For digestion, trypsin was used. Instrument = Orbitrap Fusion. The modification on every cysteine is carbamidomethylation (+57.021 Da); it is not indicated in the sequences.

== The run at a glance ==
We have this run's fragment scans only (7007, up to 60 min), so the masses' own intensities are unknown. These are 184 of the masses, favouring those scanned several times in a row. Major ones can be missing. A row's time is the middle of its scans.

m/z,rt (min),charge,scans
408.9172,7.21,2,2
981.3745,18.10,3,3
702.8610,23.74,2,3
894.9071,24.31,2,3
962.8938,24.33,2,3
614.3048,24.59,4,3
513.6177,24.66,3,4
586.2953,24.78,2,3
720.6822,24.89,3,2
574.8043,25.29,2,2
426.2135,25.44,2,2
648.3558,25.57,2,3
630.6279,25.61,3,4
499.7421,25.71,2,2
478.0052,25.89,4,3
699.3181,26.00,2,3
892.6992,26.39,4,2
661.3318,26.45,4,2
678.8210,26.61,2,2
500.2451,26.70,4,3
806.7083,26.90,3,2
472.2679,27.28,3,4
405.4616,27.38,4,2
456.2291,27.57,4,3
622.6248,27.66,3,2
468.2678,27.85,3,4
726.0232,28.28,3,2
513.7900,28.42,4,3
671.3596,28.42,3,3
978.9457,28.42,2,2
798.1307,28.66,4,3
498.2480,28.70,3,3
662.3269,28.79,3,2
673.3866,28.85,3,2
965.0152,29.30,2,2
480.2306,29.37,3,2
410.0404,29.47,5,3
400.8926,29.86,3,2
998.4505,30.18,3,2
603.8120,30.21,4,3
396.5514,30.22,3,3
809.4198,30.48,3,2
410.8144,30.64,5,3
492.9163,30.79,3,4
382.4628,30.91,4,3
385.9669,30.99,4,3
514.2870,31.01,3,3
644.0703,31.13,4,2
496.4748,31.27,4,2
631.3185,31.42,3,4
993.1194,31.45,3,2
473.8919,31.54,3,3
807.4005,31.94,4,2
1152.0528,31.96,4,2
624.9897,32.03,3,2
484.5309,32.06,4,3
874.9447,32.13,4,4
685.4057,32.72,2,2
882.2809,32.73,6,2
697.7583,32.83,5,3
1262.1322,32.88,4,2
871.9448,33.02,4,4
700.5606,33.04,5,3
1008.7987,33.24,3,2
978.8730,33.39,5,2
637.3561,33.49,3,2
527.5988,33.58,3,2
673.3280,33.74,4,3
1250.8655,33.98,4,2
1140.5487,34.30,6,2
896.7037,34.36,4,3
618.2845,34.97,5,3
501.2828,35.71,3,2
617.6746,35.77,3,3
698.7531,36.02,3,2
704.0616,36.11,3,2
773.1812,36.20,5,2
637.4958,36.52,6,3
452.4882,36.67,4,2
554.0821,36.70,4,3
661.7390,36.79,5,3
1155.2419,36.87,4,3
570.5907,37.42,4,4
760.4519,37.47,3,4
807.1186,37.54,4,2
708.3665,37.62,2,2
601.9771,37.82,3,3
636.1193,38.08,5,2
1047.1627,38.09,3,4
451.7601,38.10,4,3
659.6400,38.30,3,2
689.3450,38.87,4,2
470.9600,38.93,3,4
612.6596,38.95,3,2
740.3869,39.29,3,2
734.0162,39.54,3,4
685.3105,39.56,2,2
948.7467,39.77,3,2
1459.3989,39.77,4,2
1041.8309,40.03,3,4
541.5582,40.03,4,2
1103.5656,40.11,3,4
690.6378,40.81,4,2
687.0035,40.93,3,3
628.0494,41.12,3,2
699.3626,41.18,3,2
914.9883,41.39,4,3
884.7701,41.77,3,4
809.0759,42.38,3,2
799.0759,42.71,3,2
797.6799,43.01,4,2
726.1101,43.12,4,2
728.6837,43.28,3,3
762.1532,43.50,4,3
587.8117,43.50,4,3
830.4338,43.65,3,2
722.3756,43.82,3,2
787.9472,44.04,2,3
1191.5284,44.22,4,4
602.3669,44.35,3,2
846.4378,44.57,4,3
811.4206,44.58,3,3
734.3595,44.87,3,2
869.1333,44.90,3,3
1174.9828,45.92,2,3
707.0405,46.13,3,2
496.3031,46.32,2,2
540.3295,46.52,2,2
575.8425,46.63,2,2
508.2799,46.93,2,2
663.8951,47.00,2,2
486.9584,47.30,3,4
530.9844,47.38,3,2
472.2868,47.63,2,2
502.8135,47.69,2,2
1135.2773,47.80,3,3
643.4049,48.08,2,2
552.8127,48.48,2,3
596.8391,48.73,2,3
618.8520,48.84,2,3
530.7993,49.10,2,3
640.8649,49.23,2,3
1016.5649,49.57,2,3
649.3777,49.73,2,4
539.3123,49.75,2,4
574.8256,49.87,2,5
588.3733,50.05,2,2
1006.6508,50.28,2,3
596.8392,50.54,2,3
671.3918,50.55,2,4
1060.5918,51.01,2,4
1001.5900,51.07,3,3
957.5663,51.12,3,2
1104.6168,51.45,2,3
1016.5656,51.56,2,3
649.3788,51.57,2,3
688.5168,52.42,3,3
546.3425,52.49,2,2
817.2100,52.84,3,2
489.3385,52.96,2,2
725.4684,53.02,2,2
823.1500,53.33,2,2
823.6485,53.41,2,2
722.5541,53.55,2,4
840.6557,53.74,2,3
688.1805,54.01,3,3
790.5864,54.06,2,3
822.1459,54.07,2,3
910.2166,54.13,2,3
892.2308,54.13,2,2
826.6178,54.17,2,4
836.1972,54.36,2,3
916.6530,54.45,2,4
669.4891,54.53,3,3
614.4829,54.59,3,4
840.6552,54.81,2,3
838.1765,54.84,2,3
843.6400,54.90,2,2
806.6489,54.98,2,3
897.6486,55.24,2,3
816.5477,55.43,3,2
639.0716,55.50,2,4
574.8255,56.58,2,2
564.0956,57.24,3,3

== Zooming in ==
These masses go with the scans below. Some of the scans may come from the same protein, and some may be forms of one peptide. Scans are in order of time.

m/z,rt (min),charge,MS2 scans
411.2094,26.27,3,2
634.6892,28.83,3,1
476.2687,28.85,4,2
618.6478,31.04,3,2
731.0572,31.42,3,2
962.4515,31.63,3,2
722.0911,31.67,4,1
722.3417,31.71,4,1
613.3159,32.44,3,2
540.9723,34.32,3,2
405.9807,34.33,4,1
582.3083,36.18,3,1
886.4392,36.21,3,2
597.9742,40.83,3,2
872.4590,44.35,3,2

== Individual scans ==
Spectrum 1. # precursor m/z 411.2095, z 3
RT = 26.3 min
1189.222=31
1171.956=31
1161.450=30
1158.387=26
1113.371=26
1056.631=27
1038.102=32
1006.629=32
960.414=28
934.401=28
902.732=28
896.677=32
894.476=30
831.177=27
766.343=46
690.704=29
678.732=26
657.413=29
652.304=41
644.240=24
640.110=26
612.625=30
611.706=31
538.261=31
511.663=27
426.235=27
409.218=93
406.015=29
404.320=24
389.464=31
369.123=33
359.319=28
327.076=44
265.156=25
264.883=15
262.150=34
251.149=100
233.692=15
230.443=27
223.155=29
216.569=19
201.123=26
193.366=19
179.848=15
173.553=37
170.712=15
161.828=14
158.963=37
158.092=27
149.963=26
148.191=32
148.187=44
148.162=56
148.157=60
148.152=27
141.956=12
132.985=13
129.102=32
Ions assigned: [(262.150, "y2+ +SR"), (409.218, "y3+ +F"), (538.261, "y4+ +E"), (652.304, "y5+ +N"), (766.343, "y6+ +N"), (251.149, "b2+ +HL"), (158.092, "y1-NH3+"), (223.155, "a2+")]
Candidate sequences:
1) HLSKNNEFSR [fairly high]

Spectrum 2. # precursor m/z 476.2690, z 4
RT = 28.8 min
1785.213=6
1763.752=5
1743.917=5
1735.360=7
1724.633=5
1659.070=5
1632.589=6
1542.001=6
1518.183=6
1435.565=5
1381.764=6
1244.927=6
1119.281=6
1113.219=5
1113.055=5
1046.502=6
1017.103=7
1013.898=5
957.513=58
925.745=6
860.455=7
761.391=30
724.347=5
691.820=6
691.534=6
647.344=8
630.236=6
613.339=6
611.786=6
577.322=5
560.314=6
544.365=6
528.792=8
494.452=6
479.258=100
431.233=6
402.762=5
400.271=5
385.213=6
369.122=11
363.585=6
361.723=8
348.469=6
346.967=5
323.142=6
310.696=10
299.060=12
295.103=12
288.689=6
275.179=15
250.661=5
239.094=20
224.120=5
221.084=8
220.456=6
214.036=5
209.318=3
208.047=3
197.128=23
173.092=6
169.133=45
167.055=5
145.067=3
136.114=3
Ions assigned: [(560.314, "y4+"), (647.344, "y5+ +S"), (761.391, "y6+ +N"), (860.455, "y7+ +V"), (957.513, "y8+ +P"), (479.258, "y8++"), (528.792, "y9++ +V"), (577.322, "y10++ +P"), (385.213, "y10+++"), (224.120, "b4-NH3++")]
Candidate sequences:
1) HKTPITAPVPVNSEKQR [fairly high]

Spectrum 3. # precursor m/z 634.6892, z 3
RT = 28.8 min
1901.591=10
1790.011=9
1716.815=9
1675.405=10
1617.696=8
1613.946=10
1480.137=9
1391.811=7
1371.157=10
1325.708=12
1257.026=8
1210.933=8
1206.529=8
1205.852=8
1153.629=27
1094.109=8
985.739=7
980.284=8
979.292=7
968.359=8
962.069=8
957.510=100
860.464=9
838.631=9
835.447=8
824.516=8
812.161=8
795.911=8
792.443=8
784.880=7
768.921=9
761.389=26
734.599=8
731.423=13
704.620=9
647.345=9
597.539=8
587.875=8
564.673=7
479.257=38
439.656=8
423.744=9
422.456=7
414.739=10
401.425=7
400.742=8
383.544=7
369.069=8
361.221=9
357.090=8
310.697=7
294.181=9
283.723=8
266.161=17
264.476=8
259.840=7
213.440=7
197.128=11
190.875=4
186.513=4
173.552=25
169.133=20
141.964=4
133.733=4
Same neutral mass as scan 2, in a different charge state and at about the same time. The peaks in common include scan 2's y5+, y6+, y7+, y8+ and y8++.
Ions assigned: [(647.345, "y5+"), (761.389, "y6+ +N"), (860.464, "y7+ +V"), (957.510, "y8+ +P"), (479.257, "y8++"), (1153.629, "y10+ +PV"), (1325.708, "y12+ +TA"), (266.161, "b2+ +HK"), (423.744, "b8++"), (731.423, "b7-H2O+"), (414.739, "b8-H2O++"), (294.181, "internal-PVP")]
Candidate sequences:
1) HKTPITAPVPVNSEKQR [high]

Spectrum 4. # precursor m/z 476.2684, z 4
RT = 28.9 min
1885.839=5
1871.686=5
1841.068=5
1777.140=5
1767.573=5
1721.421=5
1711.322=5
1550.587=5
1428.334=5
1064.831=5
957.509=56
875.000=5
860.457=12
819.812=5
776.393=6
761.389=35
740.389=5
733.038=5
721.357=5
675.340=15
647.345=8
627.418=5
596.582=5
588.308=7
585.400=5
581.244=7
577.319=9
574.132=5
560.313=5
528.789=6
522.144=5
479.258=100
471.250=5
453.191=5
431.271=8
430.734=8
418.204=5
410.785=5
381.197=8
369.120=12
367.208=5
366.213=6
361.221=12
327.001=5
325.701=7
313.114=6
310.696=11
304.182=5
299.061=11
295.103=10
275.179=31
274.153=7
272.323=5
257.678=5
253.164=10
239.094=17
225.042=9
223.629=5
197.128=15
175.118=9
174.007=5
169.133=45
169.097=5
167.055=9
The same neutral mass as scan 3, in a different charge state and at about the same time. Recurring here: that scan's y5+, y6+, y7+, y8+ and y8++.
Ions assigned: [(175.118, "y1+ +R"), (431.271, "y3+ +KQ"), (560.313, "y4+ +E"), (647.345, "y5+ +S"), (761.389, "y6+ +N"), (381.197, "y6++"), (860.457, "y7+ +V"), (430.734, "y7++"), (957.509, "y8+ +P"), (479.258, "y8++"), (528.789, "y9++ +V"), (577.319, "y10++ +P"), (367.208, "b3+ +HKT"), (223.629, "b4-H2O++"), (366.213, "b7-H2O++"), (169.097, "internal-AP"), (169.133, "internal-PV-CO"), (197.128, "internal-PV")]
Candidate sequences:
1) HKTPITAPVPVNSEKQR [high]

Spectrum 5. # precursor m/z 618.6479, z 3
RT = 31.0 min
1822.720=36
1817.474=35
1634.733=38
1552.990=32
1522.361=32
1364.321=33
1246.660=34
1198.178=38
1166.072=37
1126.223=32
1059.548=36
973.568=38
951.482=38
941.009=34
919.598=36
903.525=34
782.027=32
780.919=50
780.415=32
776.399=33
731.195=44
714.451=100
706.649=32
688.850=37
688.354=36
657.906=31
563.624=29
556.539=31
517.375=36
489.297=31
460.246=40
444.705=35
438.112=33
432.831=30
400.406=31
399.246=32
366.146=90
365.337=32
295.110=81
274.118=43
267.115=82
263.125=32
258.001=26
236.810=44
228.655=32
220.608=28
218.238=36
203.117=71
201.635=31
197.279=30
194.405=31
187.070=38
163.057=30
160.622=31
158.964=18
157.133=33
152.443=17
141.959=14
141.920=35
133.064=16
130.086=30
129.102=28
Ions assigned: [(489.297, "y4+"), (714.451, "y6+ +PK"), (973.568, "y9+ +AST"), (1246.660, "y12+ +SGE"), (688.354, "y13++ +E"), (780.415, "y15++ +AL"), (295.110, "b2+ +M[Oxidation]F"), (366.146, "b3+ +A"), (129.102, "y1-H2O+"), (130.086, "y1-NH3+"), (399.246, "y7-H2O++"), (267.115, "a2+"), (688.850, "y13++ iso1"), (780.919, "y15++ iso1")]
Candidate sequences:
1) M[Oxidation]FALESGEASTPKDKVK [fairly high]

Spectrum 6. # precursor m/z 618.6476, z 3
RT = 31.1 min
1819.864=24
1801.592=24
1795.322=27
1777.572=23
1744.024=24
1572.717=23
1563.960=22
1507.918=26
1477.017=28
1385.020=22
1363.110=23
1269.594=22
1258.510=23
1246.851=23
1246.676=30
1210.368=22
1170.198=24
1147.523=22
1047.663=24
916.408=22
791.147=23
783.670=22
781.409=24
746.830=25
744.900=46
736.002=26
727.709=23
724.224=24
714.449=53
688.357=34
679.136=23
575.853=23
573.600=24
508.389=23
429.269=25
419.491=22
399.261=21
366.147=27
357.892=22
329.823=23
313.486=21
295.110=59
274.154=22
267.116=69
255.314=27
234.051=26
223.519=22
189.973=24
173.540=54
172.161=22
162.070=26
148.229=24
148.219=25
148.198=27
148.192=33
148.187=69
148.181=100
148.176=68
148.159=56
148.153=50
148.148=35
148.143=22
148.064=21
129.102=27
The same precursor as scan 5 and at about the same time. The peaks in common include scan 5's b2+, b3+, y6+, y12+ and y13++.
Ions assigned: [(714.449, "y6+"), (1246.676, "y12+"), (688.357, "y13++ +E"), (744.900, "y14++ +L"), (295.110, "b2+ +M[Oxidation]F"), (366.147, "b3+ +A"), (129.102, "y1-H2O+"), (267.116, "a2+")]
Candidate sequences:
1) M[Oxidation]FALESGEASTPKDKVK [fairly high]

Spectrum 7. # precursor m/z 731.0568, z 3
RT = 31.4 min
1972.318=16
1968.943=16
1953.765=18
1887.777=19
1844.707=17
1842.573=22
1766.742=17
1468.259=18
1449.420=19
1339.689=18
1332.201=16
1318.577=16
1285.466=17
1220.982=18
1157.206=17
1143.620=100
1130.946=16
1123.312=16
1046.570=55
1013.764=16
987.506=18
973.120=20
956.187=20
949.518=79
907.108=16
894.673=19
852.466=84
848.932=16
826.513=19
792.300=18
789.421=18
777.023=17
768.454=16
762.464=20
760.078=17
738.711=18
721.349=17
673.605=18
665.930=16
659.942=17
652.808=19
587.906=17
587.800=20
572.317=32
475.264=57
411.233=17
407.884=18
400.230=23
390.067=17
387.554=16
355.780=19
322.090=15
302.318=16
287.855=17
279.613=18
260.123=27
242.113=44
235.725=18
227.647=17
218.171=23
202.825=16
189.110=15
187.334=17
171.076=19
Ions assigned: [(400.230, "y3+ +PQR"), (852.466, "y7+"), (949.518, "y8+ +P"), (475.264, "y8++"), (1046.570, "y9+ +P"), (1143.620, "y10+ +P"), (572.317, "y10++"), (260.123, "b3+ +TSA"), (721.349, "b7+"), (1339.689, "b13+"), (171.076, "b2-H2O+"), (242.113, "b3-H2O+")]
Candidate sequences:
1) TSAVQYAAKQPPPPQQVPQR [fairly high]

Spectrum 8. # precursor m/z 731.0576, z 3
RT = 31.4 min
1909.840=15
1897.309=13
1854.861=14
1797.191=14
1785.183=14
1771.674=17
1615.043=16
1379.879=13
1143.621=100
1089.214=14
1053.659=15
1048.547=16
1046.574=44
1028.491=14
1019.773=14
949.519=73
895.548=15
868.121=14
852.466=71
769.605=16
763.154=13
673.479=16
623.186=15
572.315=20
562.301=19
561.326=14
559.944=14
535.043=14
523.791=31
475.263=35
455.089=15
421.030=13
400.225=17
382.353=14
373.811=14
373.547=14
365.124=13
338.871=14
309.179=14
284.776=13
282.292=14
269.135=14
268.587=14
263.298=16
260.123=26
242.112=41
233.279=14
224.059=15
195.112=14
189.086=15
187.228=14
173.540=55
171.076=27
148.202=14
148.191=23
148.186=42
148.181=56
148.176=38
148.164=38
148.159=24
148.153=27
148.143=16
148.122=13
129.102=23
Same precursor as scan 7 and at about the same time. The peaks in common include scan 7's b3+, y3+, y7+, y8+, y8++, y9+, y10+ and y10++.
Ions assigned: [(400.225, "y3+ +PQR"), (852.466, "y7+"), (949.519, "y8+ +P"), (475.263, "y8++"), (1046.574, "y9+ +P"), (523.791, "y9++"), (1143.621, "y10+ +P"), (572.315, "y10++"), (189.086, "b2+ +TS"), (260.123, "b3+ +A"), (1048.547, "b10+"), (171.076, "b2-H2O+"), (242.112, "b3-H2O+")]
Candidate sequences:
1) TSAVQYAAKQPPPPQQVPQR [fairly high]

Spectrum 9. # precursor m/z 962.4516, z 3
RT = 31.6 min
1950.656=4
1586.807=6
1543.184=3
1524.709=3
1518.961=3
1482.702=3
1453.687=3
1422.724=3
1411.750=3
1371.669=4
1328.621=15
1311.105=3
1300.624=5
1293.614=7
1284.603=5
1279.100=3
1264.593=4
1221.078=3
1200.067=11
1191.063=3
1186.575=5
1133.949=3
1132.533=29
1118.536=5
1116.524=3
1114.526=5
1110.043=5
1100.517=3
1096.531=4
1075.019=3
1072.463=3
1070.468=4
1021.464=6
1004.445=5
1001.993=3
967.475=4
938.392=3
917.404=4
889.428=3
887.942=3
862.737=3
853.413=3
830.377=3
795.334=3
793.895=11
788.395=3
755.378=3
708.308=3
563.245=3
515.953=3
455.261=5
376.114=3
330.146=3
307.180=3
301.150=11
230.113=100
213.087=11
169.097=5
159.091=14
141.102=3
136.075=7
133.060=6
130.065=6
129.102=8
Ions assigned: [(133.060, "y1+ +N"), (230.113, "y2+ +P"), (301.150, "y3+ +A"), (830.377, "b10+"), (917.404, "b11+ +S"), (1004.445, "b12+ +S"), (1132.533, "b13+ +K"), (1300.624, "b15+ +PA"), (1371.669, "b16+ +A"), (1586.807, "b18+ +SK"), (793.895, "b18++"), (967.475, "b21++ +PSY"), (1075.019, "b23++ +SQ"), (1118.536, "b24++ +S"), (1200.067, "b25++ +Y"), (1328.621, "b27++ +WA"), (213.087, "y2-NH3+"), (1114.526, "b13-H2O+"), (1001.993, "b22-H2O++"), (1191.063, "b25-H2O++"), (1284.603, "b26-NH3++"), (141.102, "internal-PA-CO"), (169.097, "internal-PA"), (455.261, "internal-PAASK"), (563.245, "internal-PSYSQ"), (136.075, "Y immonium"), (159.091, "W immonium")]
Candidate sequences:
1) ESGAGGGRASSSKPAASKPSYSQSYWAPN [high]

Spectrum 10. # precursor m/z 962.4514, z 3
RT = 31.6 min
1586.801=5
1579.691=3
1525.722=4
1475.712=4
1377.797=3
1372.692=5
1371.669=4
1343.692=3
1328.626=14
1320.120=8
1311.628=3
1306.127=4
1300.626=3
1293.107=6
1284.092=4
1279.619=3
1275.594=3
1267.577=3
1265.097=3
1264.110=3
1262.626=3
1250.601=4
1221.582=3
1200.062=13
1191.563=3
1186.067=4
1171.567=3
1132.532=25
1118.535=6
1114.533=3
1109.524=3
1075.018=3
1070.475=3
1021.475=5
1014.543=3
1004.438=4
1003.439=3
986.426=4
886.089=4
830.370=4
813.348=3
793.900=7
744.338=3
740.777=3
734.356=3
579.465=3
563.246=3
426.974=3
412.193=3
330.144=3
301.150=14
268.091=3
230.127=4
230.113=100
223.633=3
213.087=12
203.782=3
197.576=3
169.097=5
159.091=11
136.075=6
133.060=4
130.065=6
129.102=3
The same precursor as scan 9 and at about the same time. Recurring here: scan 9's b18++, b23++, b24++, b25++, b27++, y1+, y2+ and y3+.
Ions assigned: [(133.060, "y1+ +N"), (230.113, "y2+ +P"), (301.150, "y3+ +A"), (830.370, "b10+"), (1004.438, "b12+ +SS"), (1132.532, "b13+ +K"), (1300.626, "b15+ +PA"), (1371.669, "b16+ +A"), (1586.801, "b18+ +SK"), (793.900, "b18++"), (1075.018, "b23++"), (1118.535, "b24++ +S"), (1200.062, "b25++ +Y"), (1293.107, "b26++ +W"), (1328.626, "b27++ +A"), (213.087, "y2-NH3+"), (813.348, "b10-NH3+"), (986.426, "b12-H2O+"), (1114.533, "b13-H2O+"), (1109.524, "b24-H2O++"), (1191.563, "b25-NH3++"), (1284.092, "b26-H2O++"), (1320.120, "b27-NH3++"), (169.097, "internal-PA"), (563.246, "internal-PSYSQ"), (136.075, "Y immonium"), (159.091, "W immonium")]
Candidate sequences:
1) ESGAGGGRASSSKPAASKPSYSQSYWAPN [fairly high]

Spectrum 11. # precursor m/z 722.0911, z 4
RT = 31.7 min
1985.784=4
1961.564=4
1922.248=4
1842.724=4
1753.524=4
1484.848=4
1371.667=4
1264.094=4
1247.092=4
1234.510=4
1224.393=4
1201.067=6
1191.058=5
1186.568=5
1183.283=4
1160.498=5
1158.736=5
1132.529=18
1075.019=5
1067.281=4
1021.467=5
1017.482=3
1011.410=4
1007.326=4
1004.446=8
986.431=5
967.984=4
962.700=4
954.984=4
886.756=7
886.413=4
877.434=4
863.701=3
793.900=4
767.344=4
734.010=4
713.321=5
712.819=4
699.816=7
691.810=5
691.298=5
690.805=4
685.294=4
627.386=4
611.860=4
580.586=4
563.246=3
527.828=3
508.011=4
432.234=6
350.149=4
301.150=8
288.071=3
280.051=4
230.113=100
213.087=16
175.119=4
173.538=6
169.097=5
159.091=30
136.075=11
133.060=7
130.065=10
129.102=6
Same neutral mass as scan 9, at another charge and at about the same time. The peaks in common include scan 9's b12+, b13+, b16+, b18++, b23++, y1+, y2+ and y3+.
Ions assigned: [(133.060, "y1+ +N"), (230.113, "y2+ +P"), (301.150, "y3+ +A"), (1004.446, "b12+"), (1132.529, "b13+ +K"), (1371.667, "b16+ +PAA"), (793.900, "b18++ +SK"), (1075.019, "b23++"), (213.087, "y2-NH3+"), (986.431, "b12-H2O+"), (877.434, "b20-NH3++"), (1191.058, "b25-H2O++"), (169.097, "internal-PA"), (350.149, "internal-YW"), (563.246, "internal-PSYSQ"), (136.075, "Y immonium"), (159.091, "W immonium")]
Candidate sequences:
1) ESGAGGGRASSSKPAASKPSYSQSYWAPN [fairly high]

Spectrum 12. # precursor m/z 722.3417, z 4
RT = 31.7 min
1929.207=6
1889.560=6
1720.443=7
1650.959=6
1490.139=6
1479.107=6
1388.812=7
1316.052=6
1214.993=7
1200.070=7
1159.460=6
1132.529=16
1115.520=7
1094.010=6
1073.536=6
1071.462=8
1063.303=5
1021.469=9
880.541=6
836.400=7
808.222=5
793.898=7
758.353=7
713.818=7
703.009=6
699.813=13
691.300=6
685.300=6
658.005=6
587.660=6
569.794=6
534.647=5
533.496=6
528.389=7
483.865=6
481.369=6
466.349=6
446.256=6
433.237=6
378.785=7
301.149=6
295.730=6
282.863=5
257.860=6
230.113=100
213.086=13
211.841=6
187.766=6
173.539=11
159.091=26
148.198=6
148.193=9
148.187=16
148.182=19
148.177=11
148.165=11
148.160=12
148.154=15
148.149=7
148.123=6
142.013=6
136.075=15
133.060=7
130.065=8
Ions assigned: [(133.060, "y1+ +N"), (230.113, "y2+ +P"), (301.149, "y3+ +A"), (1132.529, "b13+"), (793.898, "b18++"), (1200.070, "b25++"), (213.086, "y2-NH3+"), (1115.520, "b13-NH3+"), (136.075, "Y immonium"), (159.091, "W immonium")]
Candidate sequences:
1) ESGAGGGRASSSKPAASKPSYSQSYWAPN at M+1 [low]

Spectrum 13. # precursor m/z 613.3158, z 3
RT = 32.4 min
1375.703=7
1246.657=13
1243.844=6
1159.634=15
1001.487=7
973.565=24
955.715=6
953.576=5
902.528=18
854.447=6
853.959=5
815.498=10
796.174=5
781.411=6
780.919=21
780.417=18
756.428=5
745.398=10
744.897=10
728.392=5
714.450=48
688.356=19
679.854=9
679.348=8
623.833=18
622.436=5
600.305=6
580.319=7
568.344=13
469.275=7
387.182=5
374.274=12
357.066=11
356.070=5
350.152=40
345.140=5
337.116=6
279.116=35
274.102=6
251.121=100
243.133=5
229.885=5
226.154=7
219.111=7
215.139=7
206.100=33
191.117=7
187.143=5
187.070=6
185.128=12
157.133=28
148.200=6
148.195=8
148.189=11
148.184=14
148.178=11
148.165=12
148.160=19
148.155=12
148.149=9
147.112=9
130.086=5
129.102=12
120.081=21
Against scan 6, the neutral mass is about 16.00 Da lighter. Shared peaks include that scan's y6+, y12+, y13++ and y14++. Shifted by that mass: that scan's b2+ to 279.116, b3+ to 350.152.
Ions assigned: [(147.112, "y1+ +K"), (374.274, "y3+ +KV"), (714.450, "y6+ +PKD"), (815.498, "y7+ +T"), (902.528, "y8+ +S"), (973.565, "y9+ +A"), (1159.634, "y11+ +GE"), (580.319, "y11++"), (1246.657, "y12+ +S"), (623.833, "y12++"), (1375.703, "y13+ +E"), (688.356, "y13++"), (744.897, "y14++ +L"), (780.417, "y15++ +A"), (279.116, "b2+ +MF"), (350.152, "b3+ +A"), (129.102, "y1-H2O+"), (130.086, "y1-NH3+"), (679.348, "y13-H2O++"), (251.121, "a2+"), (157.133, "internal-AL-CO"), (185.128, "internal-AL"), (187.070, "internal-GE"), (191.117, "internal-FA-CO"), (215.139, "internal-LE-CO"), (219.111, "internal-FA"), (226.154, "internal-PK"), (243.133, "internal-LE"), (274.102, "internal-ESG"), (345.140, "internal-SGEA"), (469.275, "internal-PKDK"), (568.344, "internal-PKDKV"), (120.081, "F immonium"), (679.854, "y13-H2O++ iso1"), (745.398, "y14++ iso1"), (780.919, "y15++ iso1")]
Candidate sequences:
1) MFALESGEASTPKDKVK [high]

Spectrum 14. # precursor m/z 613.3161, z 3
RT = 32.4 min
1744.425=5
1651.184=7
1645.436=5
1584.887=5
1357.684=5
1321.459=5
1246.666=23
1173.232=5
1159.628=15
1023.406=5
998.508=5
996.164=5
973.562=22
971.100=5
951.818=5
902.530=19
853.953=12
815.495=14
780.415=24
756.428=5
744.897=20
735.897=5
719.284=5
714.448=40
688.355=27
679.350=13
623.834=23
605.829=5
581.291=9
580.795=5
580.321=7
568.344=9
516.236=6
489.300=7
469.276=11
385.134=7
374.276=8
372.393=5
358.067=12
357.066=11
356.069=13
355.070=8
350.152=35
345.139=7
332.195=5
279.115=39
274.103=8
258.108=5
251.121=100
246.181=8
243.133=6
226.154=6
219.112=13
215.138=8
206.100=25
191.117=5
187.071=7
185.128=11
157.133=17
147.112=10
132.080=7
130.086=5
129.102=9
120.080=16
The same precursor as scan 13 and at about the same time. Shared peaks include that scan's y9+, y11+, y11++, y12+, y12++, y13++, y14++ and y15++.
Ions assigned: [(147.112, "y1+ +K"), (246.181, "y2+ +V"), (374.276, "y3+ +K"), (489.300, "y4+ +D"), (714.448, "y6+ +PK"), (815.495, "y7+ +T"), (902.530, "y8+ +S"), (973.562, "y9+ +A"), (1159.628, "y11+ +GE"), (580.321, "y11++"), (1246.666, "y12+ +S"), (623.834, "y12++"), (688.355, "y13++ +E"), (744.897, "y14++ +L"), (780.415, "y15++ +A"), (853.953, "y16++ +F"), (279.115, "b2+ +MF"), (350.152, "b3+ +A"), (129.102, "y1-H2O+"), (130.086, "y1-NH3+"), (1357.684, "y13-H2O+"), (679.350, "y13-H2O++"), (735.897, "y14-H2O++"), (251.121, "a2+"), (157.133, "internal-AL-CO"), (185.128, "internal-AL"), (187.071, "internal-GE"), (191.117, "internal-FA-CO"), (215.138, "internal-LE-CO"), (219.112, "internal-FA"), (226.154, "internal-PK"), (243.133, "internal-LE"), (258.108, "internal-GEA"), (274.103, "internal-ESG"), (332.195, "internal-FAL"), (345.139, "internal-SGEA"), (469.276, "internal-PKDK"), (568.344, "internal-PKDKV"), (120.080, "F immonium")]
Candidate sequences:
1) MFALESGEASTPKDKVK [high]

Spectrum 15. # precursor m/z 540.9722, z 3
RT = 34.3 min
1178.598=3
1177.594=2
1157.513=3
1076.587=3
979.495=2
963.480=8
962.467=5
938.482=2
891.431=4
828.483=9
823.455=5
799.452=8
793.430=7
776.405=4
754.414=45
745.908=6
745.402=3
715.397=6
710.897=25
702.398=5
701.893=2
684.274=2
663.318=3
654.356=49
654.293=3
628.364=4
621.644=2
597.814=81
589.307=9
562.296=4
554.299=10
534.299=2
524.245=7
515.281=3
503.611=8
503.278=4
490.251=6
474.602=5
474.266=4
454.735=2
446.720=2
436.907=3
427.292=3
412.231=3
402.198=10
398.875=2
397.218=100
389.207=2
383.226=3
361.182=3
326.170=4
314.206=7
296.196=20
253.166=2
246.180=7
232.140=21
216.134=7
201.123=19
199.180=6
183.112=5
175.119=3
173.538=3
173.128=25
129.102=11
Ions assigned: [(175.119, "y1+ +R"), (232.140, "y2+ +G"), (361.182, "y3+ +E"), (524.245, "y4+ +Y"), (793.430, "y6+ +IR"), (397.218, "y6++"), (454.735, "y7++ +D"), (979.495, "y8+ +A"), (490.251, "y8++"), (554.299, "y9++ +K"), (597.814, "y10++ +S"), (654.356, "y11++ +I"), (710.897, "y12++ +L"), (474.266, "y12+++"), (754.414, "y13++ +S"), (503.278, "y13+++"), (201.123, "b2+ +IS"), (314.206, "b3+ +L"), (427.292, "b4+ +I"), (828.483, "b8+"), (663.318, "y5-NH3+"), (776.405, "y6-NH3+"), (891.431, "y7-NH3+"), (962.467, "y8-NH3+"), (1177.594, "y10-NH3+"), (701.893, "y12-H2O++"), (745.402, "y13-H2O++"), (745.908, "y13-NH3++"), (183.112, "b2-H2O+"), (296.196, "b3-H2O+"), (173.128, "a2+"), (216.134, "internal-SK"), (402.198, "internal-SKAD"), (562.296, "internal-IRYE"), (474.602, "y12+++ iso1"), (1178.598, "y10-NH3+ iso1")]
Candidate sequences:
1) ISLISKADIRYEGR [high]

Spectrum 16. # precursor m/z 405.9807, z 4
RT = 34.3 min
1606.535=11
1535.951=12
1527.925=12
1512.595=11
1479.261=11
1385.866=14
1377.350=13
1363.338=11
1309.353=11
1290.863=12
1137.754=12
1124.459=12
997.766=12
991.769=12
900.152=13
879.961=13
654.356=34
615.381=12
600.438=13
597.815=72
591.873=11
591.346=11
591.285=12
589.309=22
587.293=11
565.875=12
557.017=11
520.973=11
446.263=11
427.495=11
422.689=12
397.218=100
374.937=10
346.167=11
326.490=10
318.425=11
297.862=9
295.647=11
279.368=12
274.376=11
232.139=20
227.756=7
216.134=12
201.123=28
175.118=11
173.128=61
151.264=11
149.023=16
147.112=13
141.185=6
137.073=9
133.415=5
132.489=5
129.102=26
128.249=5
Same neutral mass as scan 15, in a different charge state and at about the same time. Shared peaks include that scan's b2+, y1+, y2+, y6++, y10++ and y11++.
Ions assigned: [(175.118, "y1+ +R"), (232.139, "y2+ +G"), (397.218, "y6++"), (597.815, "y10++"), (654.356, "y11++ +I"), (201.123, "b2+ +IS"), (173.128, "a2+")]
Candidate sequences:
1) ISLISKADIRYEGR [fairly high]

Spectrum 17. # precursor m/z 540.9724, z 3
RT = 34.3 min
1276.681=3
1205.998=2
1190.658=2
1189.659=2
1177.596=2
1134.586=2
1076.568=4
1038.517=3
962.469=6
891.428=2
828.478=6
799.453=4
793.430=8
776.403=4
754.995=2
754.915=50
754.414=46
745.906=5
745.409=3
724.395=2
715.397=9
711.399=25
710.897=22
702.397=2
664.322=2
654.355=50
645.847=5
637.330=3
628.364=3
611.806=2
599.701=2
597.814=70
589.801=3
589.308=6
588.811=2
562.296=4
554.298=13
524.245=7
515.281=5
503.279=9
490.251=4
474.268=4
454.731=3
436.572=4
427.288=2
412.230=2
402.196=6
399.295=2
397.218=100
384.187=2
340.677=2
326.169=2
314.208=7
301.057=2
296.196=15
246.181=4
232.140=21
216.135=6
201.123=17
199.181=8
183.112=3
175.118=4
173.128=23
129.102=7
The same precursor as scan 15 and at about the same time. Recurring here: that scan's y8++, y9++, y10++, y11++, y12++, y12+++, y13++ and y13+++.
Ions assigned: [(175.118, "y1+ +R"), (232.140, "y2+ +G"), (524.245, "y4+ +YE"), (340.677, "y5++ +R"), (793.430, "y6+ +I"), (397.218, "y6++"), (454.731, "y7++ +D"), (490.251, "y8++ +A"), (554.298, "y9++ +K"), (597.814, "y10++ +S"), (654.355, "y11++ +I"), (436.572, "y11+++"), (710.897, "y12++ +L"), (474.268, "y12+++"), (754.414, "y13++ +S"), (503.279, "y13+++"), (201.123, "b2+ +IS"), (314.208, "b3+ +L"), (427.288, "b4+ +I"), (828.478, "b8+"), (776.403, "y6-NH3+"), (891.428, "y7-NH3+"), (962.469, "y8-NH3+"), (1177.596, "y10-NH3+"), (588.811, "y10-H2O++"), (645.847, "y11-NH3++"), (745.409, "y13-H2O++"), (745.906, "y13-NH3++"), (183.112, "b2-H2O+"), (296.196, "b3-H2O+"), (173.128, "a2+"), (399.295, "a4+"), (216.135, "internal-SK"), (402.196, "internal-SKAD"), (562.296, "internal-IRYE"), (711.399, "y12++ iso1"), (754.915, "y13++ iso1")]
Candidate sequences:
1) ISLISKADIRYEGR [high]

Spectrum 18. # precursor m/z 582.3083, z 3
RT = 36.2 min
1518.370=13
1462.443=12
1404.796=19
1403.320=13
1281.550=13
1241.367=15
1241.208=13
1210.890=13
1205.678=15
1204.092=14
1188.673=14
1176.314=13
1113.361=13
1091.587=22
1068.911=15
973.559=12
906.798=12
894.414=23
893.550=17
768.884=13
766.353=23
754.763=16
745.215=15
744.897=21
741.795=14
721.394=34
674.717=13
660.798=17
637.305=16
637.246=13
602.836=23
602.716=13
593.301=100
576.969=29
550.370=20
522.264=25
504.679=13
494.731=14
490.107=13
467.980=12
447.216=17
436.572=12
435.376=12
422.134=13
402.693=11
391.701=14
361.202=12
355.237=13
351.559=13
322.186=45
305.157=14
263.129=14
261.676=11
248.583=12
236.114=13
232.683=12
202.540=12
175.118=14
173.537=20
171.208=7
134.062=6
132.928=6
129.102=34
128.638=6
Ions assigned: [(175.118, "y1+ +R"), (322.186, "y2+ +F"), (522.264, "y4+ +AE"), (593.301, "y5+ +A"), (721.394, "y6+ +K"), (361.202, "y6++"), (1091.587, "y9+ +EQL"), (602.836, "y10++ +L"), (744.897, "y12++ +FH"), (305.157, "y2-NH3+"), (637.305, "b5-NH3+"), (766.353, "b6-NH3+"), (894.414, "b7-NH3+"), (447.216, "b7-H2O++")]
Candidate sequences:
1) QQFHLEQLKAAEFR [high]

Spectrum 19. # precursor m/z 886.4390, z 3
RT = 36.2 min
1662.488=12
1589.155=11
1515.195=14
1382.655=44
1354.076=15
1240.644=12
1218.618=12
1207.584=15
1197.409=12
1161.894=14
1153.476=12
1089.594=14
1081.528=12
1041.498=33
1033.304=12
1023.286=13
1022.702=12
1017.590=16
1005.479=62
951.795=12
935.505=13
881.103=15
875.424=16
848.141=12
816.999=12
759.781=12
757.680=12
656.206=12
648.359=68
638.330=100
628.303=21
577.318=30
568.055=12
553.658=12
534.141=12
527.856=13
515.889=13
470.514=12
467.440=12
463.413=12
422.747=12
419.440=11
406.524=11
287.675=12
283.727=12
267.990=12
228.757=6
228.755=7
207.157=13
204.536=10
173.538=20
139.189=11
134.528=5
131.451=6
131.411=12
Ions assigned: [(577.318, "y5+"), (648.359, "y6+ +A"), (638.330, "y11++"), (1207.584, "y21++"), (1382.655, "b12+"), (1005.479, "b17++")]
Candidate sequences:
1) SRDELVAIYGYDIRNEDAPPHAR [low]

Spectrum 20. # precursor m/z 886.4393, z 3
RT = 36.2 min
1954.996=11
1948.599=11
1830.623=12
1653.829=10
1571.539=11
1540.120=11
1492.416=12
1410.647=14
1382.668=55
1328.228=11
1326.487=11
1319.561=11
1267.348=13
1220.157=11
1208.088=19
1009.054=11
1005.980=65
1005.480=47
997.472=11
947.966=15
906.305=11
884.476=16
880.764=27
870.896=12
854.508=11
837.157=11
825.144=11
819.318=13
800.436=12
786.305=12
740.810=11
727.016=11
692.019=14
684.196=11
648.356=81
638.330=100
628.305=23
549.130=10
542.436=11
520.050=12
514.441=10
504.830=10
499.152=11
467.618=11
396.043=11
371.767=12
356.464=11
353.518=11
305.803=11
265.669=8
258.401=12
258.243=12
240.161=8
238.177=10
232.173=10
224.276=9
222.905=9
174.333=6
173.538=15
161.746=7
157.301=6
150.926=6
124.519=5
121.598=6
Ions assigned: [(648.356, "y6+"), (638.330, "y11++"), (884.476, "b8+"), (1382.668, "b12+"), (947.966, "b16++"), (1005.480, "b17++ +D"), (880.764, "p-NH3+++"), (1005.980, "b17++ iso1")]
Candidate sequences:
1) SRDELVAIYGYDIRNEDAPPHAR [low]

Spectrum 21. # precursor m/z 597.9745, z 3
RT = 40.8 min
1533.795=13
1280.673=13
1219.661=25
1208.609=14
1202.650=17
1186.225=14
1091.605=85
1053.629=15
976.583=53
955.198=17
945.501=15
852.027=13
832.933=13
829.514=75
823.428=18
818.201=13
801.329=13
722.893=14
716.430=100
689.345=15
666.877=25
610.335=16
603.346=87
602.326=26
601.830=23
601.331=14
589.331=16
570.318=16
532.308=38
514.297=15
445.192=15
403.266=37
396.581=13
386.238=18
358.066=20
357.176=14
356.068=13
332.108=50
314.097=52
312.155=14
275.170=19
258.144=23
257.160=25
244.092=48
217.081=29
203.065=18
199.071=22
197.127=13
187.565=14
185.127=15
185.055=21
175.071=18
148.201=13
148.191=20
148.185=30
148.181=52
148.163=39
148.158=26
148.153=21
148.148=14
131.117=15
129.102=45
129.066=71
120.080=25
Ions assigned: [(275.170, "y2+ +QK"), (403.266, "y3+ +K"), (532.308, "y4+ +E"), (603.346, "y5+ +A"), (716.430, "y6+ +L"), (829.514, "y7+ +L"), (976.583, "y8+ +F"), (1091.605, "y9+ +D"), (1219.661, "y10+ +Q"), (610.335, "y10++"), (666.877, "y11++ +L"), (129.066, "b2+ +GA"), (244.092, "b3+ +D"), (129.102, "y1-H2O+"), (257.160, "y2-H2O+"), (258.144, "y2-NH3+"), (386.238, "y3-NH3+"), (514.297, "y4-H2O+"), (1202.650, "y10-NH3+"), (601.331, "y10-H2O++"), (601.830, "y10-NH3++"), (722.893, "y12-NH3++"), (823.428, "y14-H2O++"), (175.071, "internal-DS-CO"), (185.055, "internal-DS-H2O"), (185.127, "internal-LA"), (199.071, "internal-SE-H2O"), (203.065, "internal-DS"), (217.081, "internal-SE"), (314.097, "internal-DSE-H2O"), (332.108, "internal-DSE"), (357.176, "internal-LQD"), (445.192, "internal-DSEL"), (120.080, "F immonium"), (602.326, "y10-NH3++ iso1")]
Candidate sequences:
1) GADSELQDFLLAEKQK [high]

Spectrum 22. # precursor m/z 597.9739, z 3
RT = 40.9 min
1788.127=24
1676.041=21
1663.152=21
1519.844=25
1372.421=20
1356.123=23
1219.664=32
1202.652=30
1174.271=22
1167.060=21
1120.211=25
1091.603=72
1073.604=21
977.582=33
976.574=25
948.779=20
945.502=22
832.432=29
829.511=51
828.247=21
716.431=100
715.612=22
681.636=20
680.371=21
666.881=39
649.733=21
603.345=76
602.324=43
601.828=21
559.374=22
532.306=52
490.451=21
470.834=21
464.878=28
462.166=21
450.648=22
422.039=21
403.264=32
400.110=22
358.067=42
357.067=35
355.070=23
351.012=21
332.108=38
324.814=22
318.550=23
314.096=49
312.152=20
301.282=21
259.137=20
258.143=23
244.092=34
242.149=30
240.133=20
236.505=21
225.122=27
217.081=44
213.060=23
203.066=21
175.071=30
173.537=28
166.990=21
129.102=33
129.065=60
Same precursor as scan 21 and at about the same time. Shared peaks include that scan's y4+, y5+, y6+, y7+, y8+, y9+, y10+ and y11++.
Ions assigned: [(403.264, "y3+ +KQK"), (532.306, "y4+ +E"), (603.345, "y5+ +A"), (716.431, "y6+ +L"), (829.511, "y7+ +L"), (976.574, "y8+ +F"), (1091.603, "y9+ +D"), (1219.664, "y10+ +Q"), (666.881, "y11++ +L"), (832.432, "y14++ +DSE"), (129.065, "b2+ +GA"), (244.092, "b3+ +D"), (129.102, "y1-H2O+"), (258.143, "y2-NH3+"), (1073.604, "y9-H2O+"), (1202.652, "y10-NH3+"), (601.828, "y10-NH3++"), (314.096, "internal-DSE-H2O"), (332.108, "internal-DSE")]
Candidate sequences:
1) GADSELQDFLLAEKQK [high]

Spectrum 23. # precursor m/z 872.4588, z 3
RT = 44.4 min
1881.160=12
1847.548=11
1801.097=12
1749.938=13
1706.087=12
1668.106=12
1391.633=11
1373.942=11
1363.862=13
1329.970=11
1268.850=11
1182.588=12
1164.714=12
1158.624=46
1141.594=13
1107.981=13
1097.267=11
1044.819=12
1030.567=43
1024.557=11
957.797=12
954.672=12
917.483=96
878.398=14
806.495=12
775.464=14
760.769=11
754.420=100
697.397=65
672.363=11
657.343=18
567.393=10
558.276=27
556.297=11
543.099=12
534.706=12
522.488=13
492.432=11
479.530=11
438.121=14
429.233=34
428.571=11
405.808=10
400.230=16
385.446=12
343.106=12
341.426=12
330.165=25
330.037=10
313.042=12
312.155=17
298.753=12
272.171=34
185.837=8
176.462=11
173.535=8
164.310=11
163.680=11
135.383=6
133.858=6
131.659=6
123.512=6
Ions assigned: [(272.171, "y2+ +PR"), (400.230, "y3+ +Q"), (697.397, "y6+ +PSI"), (754.420, "y7+ +G"), (917.483, "y8+ +Y"), (1030.567, "y9+ +L"), (1158.624, "y10+ +Q"), (1141.594, "y10-NH3+")]
Candidate sequences:
1) INDVVEVGSGNGTTLQLYGPSIQPR at M+1 [medium]
2) INDVVEVGSGN[Deamidated]GTTLQLYGPSIQPR [very low]

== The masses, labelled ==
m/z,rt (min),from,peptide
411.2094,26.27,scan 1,HLSKNNEFSR
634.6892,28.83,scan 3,HKTPITAPVPVNSEKQR
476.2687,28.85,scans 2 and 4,HKTPITAPVPVNSEKQR
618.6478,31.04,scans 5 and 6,M[Oxidation]FALESGEASTPKDKVK
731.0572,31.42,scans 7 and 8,TSAVQYAAKQPPPPQQVPQR
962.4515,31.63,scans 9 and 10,ESGAGGGRASSSKPAASKPSYSQSYWAPN
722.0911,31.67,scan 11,ESGAGGGRASSSKPAASKPSYSQSYWAPN
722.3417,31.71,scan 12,ESGAGGGRASSSKPAASKPSYSQSYWAPN at M+1 (uncertain)
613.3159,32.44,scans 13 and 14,MFALESGEASTPKDKVK
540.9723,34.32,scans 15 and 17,ISLISKADIRYEGR
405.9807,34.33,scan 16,ISLISKADIRYEGR
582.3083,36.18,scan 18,QQFHLEQLKAAEFR
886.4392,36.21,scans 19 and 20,SRDELVAIYGYDIRNEDAPPHAR (uncertain)
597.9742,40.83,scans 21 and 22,GADSELQDFLLAEKQK
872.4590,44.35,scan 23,INDVVEVGSGNGTTLQLYGPSIQPR at M+1 (uncertain)